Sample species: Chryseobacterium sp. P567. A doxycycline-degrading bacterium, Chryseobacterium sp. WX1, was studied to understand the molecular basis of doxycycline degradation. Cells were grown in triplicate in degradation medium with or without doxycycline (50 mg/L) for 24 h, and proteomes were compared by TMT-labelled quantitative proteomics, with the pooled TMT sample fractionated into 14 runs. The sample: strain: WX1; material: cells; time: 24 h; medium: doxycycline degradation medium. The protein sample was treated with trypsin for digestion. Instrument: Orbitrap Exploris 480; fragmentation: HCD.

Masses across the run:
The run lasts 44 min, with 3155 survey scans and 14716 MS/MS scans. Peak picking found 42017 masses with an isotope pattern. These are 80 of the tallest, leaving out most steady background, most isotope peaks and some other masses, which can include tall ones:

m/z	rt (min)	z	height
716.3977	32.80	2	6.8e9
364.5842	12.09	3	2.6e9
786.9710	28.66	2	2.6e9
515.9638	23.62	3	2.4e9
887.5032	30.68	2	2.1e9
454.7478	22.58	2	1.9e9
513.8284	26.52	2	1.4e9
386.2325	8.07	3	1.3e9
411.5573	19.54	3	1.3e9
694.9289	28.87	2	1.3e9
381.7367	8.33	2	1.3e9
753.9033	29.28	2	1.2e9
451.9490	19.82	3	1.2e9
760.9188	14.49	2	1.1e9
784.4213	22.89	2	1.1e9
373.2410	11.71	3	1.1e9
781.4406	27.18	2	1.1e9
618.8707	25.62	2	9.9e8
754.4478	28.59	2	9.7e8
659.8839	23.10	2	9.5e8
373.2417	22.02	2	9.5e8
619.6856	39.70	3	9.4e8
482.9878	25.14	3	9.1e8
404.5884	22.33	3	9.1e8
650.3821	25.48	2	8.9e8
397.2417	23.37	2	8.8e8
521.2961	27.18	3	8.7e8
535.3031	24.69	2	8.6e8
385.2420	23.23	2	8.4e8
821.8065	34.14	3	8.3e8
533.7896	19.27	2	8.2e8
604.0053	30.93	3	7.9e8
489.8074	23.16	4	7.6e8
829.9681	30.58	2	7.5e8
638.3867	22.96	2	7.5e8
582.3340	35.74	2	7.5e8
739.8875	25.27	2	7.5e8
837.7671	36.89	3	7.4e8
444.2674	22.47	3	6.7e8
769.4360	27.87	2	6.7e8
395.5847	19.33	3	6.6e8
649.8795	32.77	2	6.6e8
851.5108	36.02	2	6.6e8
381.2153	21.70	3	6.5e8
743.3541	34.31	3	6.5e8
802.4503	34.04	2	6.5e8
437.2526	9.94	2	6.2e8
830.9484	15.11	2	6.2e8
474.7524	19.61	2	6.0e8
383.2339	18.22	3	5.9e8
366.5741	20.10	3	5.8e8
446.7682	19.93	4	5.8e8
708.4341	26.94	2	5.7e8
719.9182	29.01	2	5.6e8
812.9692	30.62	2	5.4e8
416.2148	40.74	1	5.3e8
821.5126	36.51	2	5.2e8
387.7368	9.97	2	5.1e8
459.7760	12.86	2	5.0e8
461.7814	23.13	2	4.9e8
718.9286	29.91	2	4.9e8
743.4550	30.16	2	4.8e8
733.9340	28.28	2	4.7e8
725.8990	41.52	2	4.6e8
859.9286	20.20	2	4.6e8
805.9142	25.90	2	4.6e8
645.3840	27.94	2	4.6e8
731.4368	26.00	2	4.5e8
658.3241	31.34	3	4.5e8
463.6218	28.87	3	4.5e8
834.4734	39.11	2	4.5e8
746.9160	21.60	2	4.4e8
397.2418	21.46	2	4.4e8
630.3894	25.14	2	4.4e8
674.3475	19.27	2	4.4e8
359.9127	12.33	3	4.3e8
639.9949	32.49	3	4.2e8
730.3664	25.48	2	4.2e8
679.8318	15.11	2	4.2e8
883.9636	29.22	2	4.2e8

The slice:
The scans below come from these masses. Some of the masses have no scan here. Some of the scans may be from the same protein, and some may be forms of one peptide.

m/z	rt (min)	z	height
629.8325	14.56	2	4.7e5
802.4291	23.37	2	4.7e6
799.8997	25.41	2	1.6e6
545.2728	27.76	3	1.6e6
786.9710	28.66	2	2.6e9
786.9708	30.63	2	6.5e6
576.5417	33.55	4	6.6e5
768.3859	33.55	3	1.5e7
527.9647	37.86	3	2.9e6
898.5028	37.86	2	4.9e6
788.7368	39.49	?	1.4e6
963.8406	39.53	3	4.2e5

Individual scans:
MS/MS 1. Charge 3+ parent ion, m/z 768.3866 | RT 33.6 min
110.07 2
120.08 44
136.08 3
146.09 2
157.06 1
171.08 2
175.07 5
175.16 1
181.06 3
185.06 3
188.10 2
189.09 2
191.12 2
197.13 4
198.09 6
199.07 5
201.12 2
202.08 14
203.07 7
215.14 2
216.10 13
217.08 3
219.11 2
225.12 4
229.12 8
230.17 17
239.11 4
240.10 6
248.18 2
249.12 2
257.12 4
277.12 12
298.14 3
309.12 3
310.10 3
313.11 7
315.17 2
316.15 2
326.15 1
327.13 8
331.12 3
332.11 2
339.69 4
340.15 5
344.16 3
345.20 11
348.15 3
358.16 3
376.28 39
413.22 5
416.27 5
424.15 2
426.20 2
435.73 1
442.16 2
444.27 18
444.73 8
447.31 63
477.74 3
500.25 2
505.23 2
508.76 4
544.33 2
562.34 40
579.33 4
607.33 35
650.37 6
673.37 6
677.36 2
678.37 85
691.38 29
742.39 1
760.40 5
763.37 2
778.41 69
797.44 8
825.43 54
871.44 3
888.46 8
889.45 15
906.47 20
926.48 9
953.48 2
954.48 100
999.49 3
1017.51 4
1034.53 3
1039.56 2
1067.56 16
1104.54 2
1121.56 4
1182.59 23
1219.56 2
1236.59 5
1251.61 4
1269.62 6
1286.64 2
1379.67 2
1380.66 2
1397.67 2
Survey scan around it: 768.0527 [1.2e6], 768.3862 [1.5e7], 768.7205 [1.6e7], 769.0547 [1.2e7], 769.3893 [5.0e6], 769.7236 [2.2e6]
Best candidate: [TMT6plex]-DVYAFEIDSQQSEDAK[TMT6plex], 99%
Source protein: MvdD family ATP-grasp ribosomal peptide maturase (EU348_03705, A0A411DIW1, Chryseobacterium indologenes)
Annotated peaks:
954.48	b6
678.37	b4
778.41	y5
447.31	y2
825.43	b5
120.08	imm(F)
562.34	y3
376.28	y1
607.33	b3
691.38	y4
1182.59	b8
906.47	y6
444.27	b2
230.17	whole tag
1067.56	b7
889.45	y6-NH3
216.10	internal SQ
277.12	internal FE
345.20	b1
926.48	a6
888.46	y6-H2O
229.12	internal ID
797.44	a5
444.73	y6-H2O(2+)
203.07	internal DS
313.11	internal DSQ-H2O
1269.62	b9
198.09	internal SQ-H2O
650.37	a4
673.37	y4-H2O
416.27	a2
760.40	y5-H2O
340.15	internal EID-H2O
199.07	internal SE-H2O
1236.59	y9
175.07	internal DS-CO
1017.51	y7-NH3
579.33	a3
257.12	internal QQ
1121.56	y8
508.76	y7-H2O(2+)
1251.61	b9-H2O
344.16	internal SQQ
348.15	internal AFE
185.06	internal DS-H2O
1034.53	y7
358.16	internal EID
217.08	internal SE
331.12	internal DSQ
136.08	imm(Y)
298.14	internal IDS-H2O
1219.56	y9-NH3
219.11	internal AF
1397.67	b10
201.12	internal ID-CO
191.12	internal AF-CO
316.15	internal IDS
544.33	y3-H2O
332.11	internal SED
505.23	internal FEID
249.12	internal FE-CO
1039.56	a7
1104.54	y8-NH3
188.10	internal SQ-CO
1379.67	b10-H2O
189.09	internal SE-CO
1380.66	b10-NH3
326.15	internal SQQ-H2O

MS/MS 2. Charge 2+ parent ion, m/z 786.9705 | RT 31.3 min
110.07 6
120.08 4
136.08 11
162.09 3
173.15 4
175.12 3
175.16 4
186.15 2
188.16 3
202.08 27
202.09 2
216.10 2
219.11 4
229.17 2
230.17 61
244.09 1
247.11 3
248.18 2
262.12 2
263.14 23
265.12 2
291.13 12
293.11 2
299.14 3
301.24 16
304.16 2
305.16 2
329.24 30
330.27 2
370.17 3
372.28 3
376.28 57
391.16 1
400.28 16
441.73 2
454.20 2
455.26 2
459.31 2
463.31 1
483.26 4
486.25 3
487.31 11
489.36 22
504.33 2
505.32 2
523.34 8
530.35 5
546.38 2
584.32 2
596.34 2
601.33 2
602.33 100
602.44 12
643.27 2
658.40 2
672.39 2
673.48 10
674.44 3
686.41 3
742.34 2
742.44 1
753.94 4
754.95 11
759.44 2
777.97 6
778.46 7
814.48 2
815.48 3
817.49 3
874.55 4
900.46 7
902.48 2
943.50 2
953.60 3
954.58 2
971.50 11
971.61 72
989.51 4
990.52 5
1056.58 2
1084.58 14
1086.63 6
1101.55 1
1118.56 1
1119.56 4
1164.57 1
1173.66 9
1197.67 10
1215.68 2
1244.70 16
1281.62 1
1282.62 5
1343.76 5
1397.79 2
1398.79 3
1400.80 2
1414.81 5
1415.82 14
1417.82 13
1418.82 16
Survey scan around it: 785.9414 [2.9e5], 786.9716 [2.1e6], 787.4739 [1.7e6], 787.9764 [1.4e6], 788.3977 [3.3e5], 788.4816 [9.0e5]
Best candidate: [TMT6plex]-VASDPSNALIK[TMT6plex], 99%
Source protein: Type VI secretion system needle protein Hcp (EU348_11755, A0A411DN77, Chryseobacterium indologenes)
Annotated peaks:
602.33	b4
971.61	y7
230.17	whole tag
376.28	y1
329.24	b1
489.36	y2
301.24	a1
1244.70	y10
400.28	b2
1084.58	b9
602.44	y3
487.31	b3
971.50	b8
673.48	y4
1197.67	b10
1173.66	y9
900.46	b7
778.46	p-NH3(2+)
777.97	p-H2O(2+)
1086.63	y8
483.26	internal PSNAL
874.55	y6
370.17	internal PSNA
953.60	y7-H2O
372.28	a2
954.58	y7-NH3
596.34	internal PSNALI
459.31	a3
1056.58	a9
584.32	b4-H2O
943.50	a8

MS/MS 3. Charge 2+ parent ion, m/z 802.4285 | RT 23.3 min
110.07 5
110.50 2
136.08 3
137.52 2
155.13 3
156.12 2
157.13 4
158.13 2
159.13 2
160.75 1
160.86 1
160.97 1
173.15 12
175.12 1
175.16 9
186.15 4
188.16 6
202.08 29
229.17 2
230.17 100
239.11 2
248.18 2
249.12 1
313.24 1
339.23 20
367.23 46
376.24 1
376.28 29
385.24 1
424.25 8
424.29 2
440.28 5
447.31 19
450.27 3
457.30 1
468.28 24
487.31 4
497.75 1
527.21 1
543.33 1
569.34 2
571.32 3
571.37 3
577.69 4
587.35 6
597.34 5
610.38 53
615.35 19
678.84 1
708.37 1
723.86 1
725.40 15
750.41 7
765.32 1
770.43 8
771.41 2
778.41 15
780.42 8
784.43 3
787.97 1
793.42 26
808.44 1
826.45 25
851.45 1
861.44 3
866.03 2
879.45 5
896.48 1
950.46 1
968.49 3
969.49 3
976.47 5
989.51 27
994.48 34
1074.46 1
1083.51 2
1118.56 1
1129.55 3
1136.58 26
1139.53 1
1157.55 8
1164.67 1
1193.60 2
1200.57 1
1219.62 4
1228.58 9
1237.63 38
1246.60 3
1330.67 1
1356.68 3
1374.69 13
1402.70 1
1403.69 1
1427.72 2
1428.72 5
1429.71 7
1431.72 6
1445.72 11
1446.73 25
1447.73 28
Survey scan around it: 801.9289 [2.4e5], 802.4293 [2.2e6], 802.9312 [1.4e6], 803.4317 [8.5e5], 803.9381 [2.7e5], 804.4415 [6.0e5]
Best candidate: [TMT6plex]-HTFYTDYAK[TMT6plex], 99%
Source protein: HD domain-containing protein (EU348_14130, A0A411DPH6, Chryseobacterium indologenes)
Annotated peaks:
230.17	whole tag
610.38	y3
367.23	b1
1237.63	y8
994.48	b6
376.28	y1
989.51	y6
1136.58	y7
793.42	p-H2O(2+)
826.45	y5
468.28	b2
339.23	a1
615.35	b3
447.31	y2
725.40	y4
778.41	b4
1228.58	b8
1157.55	b7
750.41	a4
587.35	a3
597.34	b3-H2O
110.07	imm(H)
440.28	a2
976.47	b6-H2O
879.45	b5
1219.62	y8-H2O
1129.55	a7
450.27	b2-H2O
861.44	b5-H2O
136.08	imm(Y)
527.21	internal FYTD
249.12	internal TF
708.37	y4-NH3
1118.56	y7-H2O
808.44	y5-H2O
1139.53	b7-H2O
497.75	b6(2+)

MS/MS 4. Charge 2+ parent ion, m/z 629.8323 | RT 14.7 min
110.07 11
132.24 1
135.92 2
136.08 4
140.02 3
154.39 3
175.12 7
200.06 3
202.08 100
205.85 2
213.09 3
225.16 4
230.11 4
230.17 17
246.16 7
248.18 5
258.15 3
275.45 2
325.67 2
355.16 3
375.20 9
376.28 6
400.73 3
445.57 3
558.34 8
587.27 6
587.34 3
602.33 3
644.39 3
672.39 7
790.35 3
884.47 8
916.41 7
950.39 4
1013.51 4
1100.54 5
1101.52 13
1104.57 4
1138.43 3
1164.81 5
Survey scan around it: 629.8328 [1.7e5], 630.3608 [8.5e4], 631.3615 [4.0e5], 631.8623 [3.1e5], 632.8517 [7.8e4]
Best candidate: [TMT6plex]-LTNNPDEAR, 99%
Source protein: MvdD family ATP-grasp ribosomal peptide maturase (EU348_03705, A0A411DIW1, Chryseobacterium indologenes)
Annotated peaks:
230.17	whole tag
375.20	y3
884.47	b6
558.34	b3
246.16	y2
672.39	b4
916.41	y8
175.12	y1
1013.51	b7
644.39	a4

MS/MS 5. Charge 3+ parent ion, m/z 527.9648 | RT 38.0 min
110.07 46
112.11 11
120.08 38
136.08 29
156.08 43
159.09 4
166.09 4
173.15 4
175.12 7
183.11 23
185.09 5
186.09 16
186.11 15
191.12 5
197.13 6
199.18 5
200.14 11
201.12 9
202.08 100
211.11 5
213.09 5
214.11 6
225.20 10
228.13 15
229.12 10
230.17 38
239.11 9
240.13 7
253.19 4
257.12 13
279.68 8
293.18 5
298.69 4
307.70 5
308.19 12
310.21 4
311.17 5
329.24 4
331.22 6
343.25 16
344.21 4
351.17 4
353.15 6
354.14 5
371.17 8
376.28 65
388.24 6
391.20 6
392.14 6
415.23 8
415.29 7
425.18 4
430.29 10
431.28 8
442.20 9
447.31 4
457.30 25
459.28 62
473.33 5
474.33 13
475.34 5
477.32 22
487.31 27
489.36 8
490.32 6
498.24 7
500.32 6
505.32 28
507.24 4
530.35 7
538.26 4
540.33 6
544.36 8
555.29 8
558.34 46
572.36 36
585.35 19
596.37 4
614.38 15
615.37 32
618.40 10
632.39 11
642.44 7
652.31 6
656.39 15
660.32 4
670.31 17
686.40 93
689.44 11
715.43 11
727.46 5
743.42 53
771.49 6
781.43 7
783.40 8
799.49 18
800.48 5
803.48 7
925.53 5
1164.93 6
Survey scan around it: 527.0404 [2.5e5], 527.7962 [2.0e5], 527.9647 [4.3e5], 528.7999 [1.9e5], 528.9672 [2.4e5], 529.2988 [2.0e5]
Best candidate: [TMT6plex]-TGAINIIDLANTH, 99%
Source protein: Acyl transferase (EU348_05650, A0A411DK05, Chryseobacterium indologenes)
Annotated peaks:
686.40	b5
459.28	b3
110.07	imm(H)
156.08	y1
230.17	whole tag
572.36	b4
799.49	b6
670.31	y6
186.09	y3(2+)
257.12	y2
442.20	y4
239.11	y2-H2O
544.36	a4
431.28	a3
783.40	y7
555.29	y5
371.17	y3
388.24	b2
652.31	y6-H2O
353.15	y3-H2O
771.49	a6
331.22	b1
354.14	y3-NH3
425.18	y4-NH3
538.26	y5-NH3

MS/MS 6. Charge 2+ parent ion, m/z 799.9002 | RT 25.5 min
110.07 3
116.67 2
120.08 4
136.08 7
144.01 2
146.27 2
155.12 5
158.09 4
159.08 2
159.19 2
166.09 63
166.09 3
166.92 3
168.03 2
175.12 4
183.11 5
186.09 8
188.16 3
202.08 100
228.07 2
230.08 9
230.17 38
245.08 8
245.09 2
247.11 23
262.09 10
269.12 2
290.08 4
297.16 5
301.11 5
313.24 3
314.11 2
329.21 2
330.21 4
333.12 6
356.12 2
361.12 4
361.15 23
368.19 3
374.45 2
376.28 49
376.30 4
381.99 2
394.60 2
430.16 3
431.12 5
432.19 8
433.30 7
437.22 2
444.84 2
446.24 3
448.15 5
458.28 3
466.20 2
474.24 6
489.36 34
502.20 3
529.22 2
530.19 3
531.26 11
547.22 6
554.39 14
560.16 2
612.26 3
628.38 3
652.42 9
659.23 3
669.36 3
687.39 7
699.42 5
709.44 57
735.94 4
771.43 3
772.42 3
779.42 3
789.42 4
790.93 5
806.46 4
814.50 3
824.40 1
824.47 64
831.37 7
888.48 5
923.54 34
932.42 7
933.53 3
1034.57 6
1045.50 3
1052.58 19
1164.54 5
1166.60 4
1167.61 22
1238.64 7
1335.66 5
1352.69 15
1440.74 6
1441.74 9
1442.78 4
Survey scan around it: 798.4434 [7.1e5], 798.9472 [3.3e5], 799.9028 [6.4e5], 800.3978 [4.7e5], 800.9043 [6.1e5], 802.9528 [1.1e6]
Best candidate: VM[Oxidation]NADEVDGYLK[TMT6plex], 99%
Source protein: DUF4295 domain-containing protein (EU348_05880, A0A411DK50, Chryseobacterium indologenes)
Annotated peaks:
824.47	y5
709.44	y4
376.28	y1
230.17	whole tag
489.36	y2
923.54	y6
247.11	b2
361.15	b3
1167.61	y8
1052.58	y7
1352.69	y10
262.09	internal M[Oxidation]N
652.42	y3
432.19	b4
186.09	internal NA
245.08	internal DE
136.08	imm(Y)
1238.64	y9
1034.57	y7-H2O
547.22	b5
333.12	internal M[Oxidation]NA
297.16	b3-CH4SO
183.11	b2-CH4SO
448.15	internal M[Oxidation]NAD
301.11	internal NAD
1335.66	y10-NH3
158.09	internal NA-CO
806.46	y5-H2O
368.19	b4-CH4SO
659.23	b6-NH3
612.26	b6-CH4SO
530.19	b5-NH3
430.16	internal NADE

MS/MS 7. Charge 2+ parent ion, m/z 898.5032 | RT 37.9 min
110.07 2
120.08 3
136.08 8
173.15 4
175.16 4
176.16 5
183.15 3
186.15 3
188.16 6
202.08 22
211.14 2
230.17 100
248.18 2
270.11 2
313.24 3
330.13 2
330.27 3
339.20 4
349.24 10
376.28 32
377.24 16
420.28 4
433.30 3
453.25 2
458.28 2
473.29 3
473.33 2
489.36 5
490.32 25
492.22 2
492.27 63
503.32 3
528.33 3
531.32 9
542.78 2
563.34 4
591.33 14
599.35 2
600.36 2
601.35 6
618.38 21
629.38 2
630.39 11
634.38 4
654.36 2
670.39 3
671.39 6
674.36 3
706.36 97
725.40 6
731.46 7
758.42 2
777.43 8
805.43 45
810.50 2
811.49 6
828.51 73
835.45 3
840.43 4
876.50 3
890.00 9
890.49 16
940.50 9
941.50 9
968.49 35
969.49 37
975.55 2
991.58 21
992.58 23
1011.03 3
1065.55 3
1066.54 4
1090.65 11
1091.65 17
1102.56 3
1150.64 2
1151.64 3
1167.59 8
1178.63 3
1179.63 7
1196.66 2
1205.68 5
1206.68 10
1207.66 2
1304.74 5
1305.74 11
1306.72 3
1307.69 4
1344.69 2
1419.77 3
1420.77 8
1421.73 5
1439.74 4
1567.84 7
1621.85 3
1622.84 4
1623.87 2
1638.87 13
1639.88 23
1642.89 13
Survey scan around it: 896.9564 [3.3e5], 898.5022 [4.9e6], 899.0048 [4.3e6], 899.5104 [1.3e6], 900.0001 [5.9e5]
Best candidate: [TMT6plex]-FDVDVYPLQNK[TMT6plex], 99%
Source protein: MvdD family ATP-grasp ribosomal peptide maturase (EU348_03705, A0A411DIW1, Chryseobacterium indologenes)
Annotated peaks:
230.17	whole tag
706.36	b4
828.51	y5
492.27	b2
805.43	b5
969.49	b6 M+1
968.49	b6
376.28	y1
490.32	y2
992.58	y6 M+1
618.38	y3
991.58	y6
377.24	b1
591.33	b3
1090.65	y7
349.24	a1
941.50	a6 M+1
940.50	a6
890.00	p-NH3(2+)
136.08	imm(Y)
777.43	a5
731.46	y4
811.49	y5-NH3
601.35	y3-NH3
1205.68	y8
1304.74	y9
339.20	internal PLQ
563.34	a3
473.29	y2-NH3
120.08	imm(F)
1178.63	b8
1419.77	y10
1151.64	a8 M+1
1065.55	b7
183.15	internal PL-CO
211.14	internal PL
1150.64	a8
453.25	internal PLQN
600.36	y3-H2O
330.13	internal DVD

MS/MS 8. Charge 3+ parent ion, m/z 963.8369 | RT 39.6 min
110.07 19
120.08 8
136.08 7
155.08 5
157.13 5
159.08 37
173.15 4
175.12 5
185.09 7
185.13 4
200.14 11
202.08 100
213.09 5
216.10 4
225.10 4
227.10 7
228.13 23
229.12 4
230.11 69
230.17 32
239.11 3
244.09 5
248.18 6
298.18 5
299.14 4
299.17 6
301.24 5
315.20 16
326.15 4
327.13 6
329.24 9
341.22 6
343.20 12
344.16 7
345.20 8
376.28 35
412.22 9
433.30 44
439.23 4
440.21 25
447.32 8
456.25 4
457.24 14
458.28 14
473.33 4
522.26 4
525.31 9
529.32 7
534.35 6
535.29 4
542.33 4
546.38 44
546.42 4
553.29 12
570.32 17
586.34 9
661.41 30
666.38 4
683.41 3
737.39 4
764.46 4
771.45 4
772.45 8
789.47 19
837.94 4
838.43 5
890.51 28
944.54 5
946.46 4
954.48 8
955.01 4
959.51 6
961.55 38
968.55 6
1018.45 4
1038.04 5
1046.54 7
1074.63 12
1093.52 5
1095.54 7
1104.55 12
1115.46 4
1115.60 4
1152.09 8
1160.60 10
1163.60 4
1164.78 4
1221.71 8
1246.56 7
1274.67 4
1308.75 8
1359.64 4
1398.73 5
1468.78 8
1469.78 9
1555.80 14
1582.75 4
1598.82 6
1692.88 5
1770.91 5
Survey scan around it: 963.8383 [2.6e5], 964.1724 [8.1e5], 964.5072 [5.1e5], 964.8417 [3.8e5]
Best candidate: TGAINIIDLANTHSC[Carbamidomethyl]SFIATQDLGK[TMT6plex], 99%
Source protein: Acyl transferase (EU348_05650, A0A411DK05, Chryseobacterium indologenes)
Annotated peaks:
230.11	b3
546.38	y3
433.30	y2
961.55	y7
159.08	b2
376.28	y1
230.17	whole tag
661.41	y4
890.51	y6
440.21	b5-NH3
228.13	internal IN
110.07	imm(H)
789.47	y5
570.32	b6
315.20	a4
1555.80	y12
457.24	b5
343.20	b4
553.29	b6-NH3
1074.63	y8
200.14	internal IN-CO
1160.60	y19(2+)
1469.78	y11 M+1
1468.78	y11
1221.71	y9
120.08	imm(F)
772.45	y5-NH3
1308.75	y10
954.48	y15(2+)
1152.09	y19-NH3(2+)
1046.54	y17(2+)
1095.54	y18-NH3(2+)
299.17	internal AIN
341.22	internal INI
157.13	internal AI-CO
1038.04	y17-NH3(2+)
838.43	y13-H2O(2+) M+1
244.09	internal QD
439.23	b5-H2O
229.12	internal ID
542.33	a6
771.45	y5-H2O
225.10	internal HS
666.38	b7-NH3
326.15	internal THS
216.10	internal NT
456.25	internal NIID
185.13	internal AI
837.94	y13-H2O(2+)
683.41	b7
239.11	internal TH

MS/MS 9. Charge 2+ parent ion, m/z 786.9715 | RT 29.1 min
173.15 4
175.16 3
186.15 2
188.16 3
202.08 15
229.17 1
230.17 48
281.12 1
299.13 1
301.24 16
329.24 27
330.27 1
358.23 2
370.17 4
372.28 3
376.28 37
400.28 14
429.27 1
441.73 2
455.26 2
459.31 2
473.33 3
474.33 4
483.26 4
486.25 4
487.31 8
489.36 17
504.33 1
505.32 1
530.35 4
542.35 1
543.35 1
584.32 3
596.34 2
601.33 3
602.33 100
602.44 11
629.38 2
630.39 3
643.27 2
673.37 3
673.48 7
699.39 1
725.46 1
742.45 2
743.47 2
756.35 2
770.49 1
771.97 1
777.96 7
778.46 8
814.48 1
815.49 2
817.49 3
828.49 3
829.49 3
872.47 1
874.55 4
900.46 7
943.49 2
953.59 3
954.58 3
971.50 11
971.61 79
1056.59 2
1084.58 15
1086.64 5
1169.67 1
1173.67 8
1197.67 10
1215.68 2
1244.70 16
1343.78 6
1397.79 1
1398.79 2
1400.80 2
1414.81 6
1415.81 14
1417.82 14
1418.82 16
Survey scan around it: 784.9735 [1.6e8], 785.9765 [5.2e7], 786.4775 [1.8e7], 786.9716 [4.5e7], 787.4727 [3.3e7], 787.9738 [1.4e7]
Same precursor as scan 2, but 2 min earlier. Shared peaks include that scan's y2, y3, y4, y6, y7, y8, y9 and y10.
Best candidate: [TMT6plex]-VASDPSNALIK[TMT6plex], 99%
Source protein: Type VI secretion system needle protein Hcp (EU348_11755, A0A411DN77, Chryseobacterium indologenes)
Annotated peaks:
602.33	b4
971.61	y7
230.17	whole tag
376.28	y1
329.24	b1
489.36	y2
301.24	a1
1244.70	y10
1084.58	b9
400.28	b2
971.50	b8
602.44	y3
1197.67	b10
1173.67	y9
778.46	p-NH3(2+)
487.31	b3
900.46	b7
673.48	y4
777.96	p-H2O(2+)
1086.64	y8
483.26	internal PSNAL
370.17	internal PSNA
874.55	y6
584.32	b4-H2O
372.28	a2
953.59	y7-H2O
954.58	y7-NH3
596.34	internal PSNALI
1056.59	a9
459.31	a3
429.27	y6-NH3(2+)
1169.67	a10
699.39	b5
281.12	internal PSN-H2O
872.47	a7
299.13	internal PSN
770.49	y5-NH3

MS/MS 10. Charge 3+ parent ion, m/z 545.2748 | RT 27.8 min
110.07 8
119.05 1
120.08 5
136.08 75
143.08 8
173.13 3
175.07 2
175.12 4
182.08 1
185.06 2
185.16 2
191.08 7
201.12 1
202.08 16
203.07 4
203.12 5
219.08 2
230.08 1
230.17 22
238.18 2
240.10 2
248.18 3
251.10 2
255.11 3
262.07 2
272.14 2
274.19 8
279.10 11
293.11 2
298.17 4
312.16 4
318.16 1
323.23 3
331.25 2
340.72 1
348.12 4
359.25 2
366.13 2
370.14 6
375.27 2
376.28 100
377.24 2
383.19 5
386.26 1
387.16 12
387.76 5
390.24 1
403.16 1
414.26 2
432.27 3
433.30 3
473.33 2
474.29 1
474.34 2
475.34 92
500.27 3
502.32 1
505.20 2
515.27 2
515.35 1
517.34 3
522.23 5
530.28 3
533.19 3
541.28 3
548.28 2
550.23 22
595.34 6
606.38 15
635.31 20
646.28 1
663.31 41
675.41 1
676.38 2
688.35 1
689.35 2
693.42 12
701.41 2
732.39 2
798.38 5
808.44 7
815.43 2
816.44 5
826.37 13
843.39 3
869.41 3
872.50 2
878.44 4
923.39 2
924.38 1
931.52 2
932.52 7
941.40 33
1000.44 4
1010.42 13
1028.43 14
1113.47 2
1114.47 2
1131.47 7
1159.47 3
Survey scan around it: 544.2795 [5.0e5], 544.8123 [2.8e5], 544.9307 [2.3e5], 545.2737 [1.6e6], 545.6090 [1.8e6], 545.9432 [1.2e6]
Best candidate: DRDYIYDSMVK[TMT6plex], 99%
Source protein: HD domain-containing protein (EU348_14130, A0A411DPH6, Chryseobacterium indologenes)
Annotated peaks:
376.28	y1
475.34	y2
136.08	imm(Y)
663.31	b5
941.40	b7
550.23	b4
230.17	whole tag
635.31	a5
606.38	y3
1028.43	b8
826.37	b6
1010.42	b8-H2O
387.16	b3
693.42	y4
279.10	internal DY
808.44	y5
1131.47	a9
191.08	internal SM-CO
370.14	b3-NH3
798.38	a6
522.23	a4
1000.44	a8
348.12	internal YDS-H2O
203.07	internal DS
255.11	b2-NH3
1159.47	b9
272.14	b2
251.10	internal DY-CO
175.07	internal DS-CO
219.08	internal SM
185.06	internal DS-H2O
366.13	internal YDS
359.25	y1-NH3
548.28	internal RDYI
238.18	y2(2+)
923.39	b7-H2O
646.28	b5-NH3
924.38	b7-NH3
675.41	y4-H2O

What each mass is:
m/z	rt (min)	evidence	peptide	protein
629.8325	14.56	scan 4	[TMT6plex]-LTNNPDEAR	MvdD family ATP-grasp ribosomal peptide maturase (A0A411DIW1)
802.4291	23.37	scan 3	[TMT6plex]-HTFYTDYAK[TMT6plex]	HD domain-containing protein (A0A411DPH6)
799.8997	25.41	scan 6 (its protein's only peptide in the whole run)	VM[Oxidation]NADEVDGYLK[TMT6plex]	DUF4295 domain-containing protein (A0A411DK50) (rests on one peptide)
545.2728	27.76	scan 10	DRDYIYDSMVK[TMT6plex]	HD domain-containing protein (A0A411DPH6)
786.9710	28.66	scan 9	[TMT6plex]-VASDPSNALIK[TMT6plex]	Type VI secretion system needle protein Hcp (A0A411DN77)
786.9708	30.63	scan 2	[TMT6plex]-VASDPSNALIK[TMT6plex]	Type VI secretion system needle protein Hcp (A0A411DN77)
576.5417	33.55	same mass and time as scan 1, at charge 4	[TMT6plex]-DVYAFEIDSQQSEDAK[TMT6plex]	MvdD family ATP-grasp ribosomal peptide maturase (A0A411DIW1)
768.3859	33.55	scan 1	[TMT6plex]-DVYAFEIDSQQSEDAK[TMT6plex]	MvdD family ATP-grasp ribosomal peptide maturase (A0A411DIW1)
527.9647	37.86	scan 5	[TMT6plex]-TGAINIIDLANTH	Acyl transferase (A0A411DK05)
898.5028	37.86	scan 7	[TMT6plex]-FDVDVYPLQNK[TMT6plex]	MvdD family ATP-grasp ribosomal peptide maturase (A0A411DIW1)
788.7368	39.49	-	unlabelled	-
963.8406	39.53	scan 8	TGAINIIDLANTHSC[Carbamidomethyl]SFIATQDLGK[TMT6plex]	Acyl transferase (A0A411DK05)

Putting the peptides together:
- Scans 1, 4 and 7: 3 peptides of MvdD family ATP-grasp ribosomal peptide maturase (EU348_03705, A0A411DIW1, Chryseobacterium indologenes). These scans cover residues 33-43, 147-155 and 224-239 of its 334 residues.
- Scans 3 and 10: 2 peptides of HD domain-containing protein (EU348_14130, A0A411DPH6, Chryseobacterium indologenes). These scans cover residues 168-176 and 340-350 of its 391 residues.
- Scans 5 and 8: 2 peptides of Acyl transferase (EU348_05650, A0A411DK05, Chryseobacterium indologenes). These scans cover residues 281-305 of its 330 residues.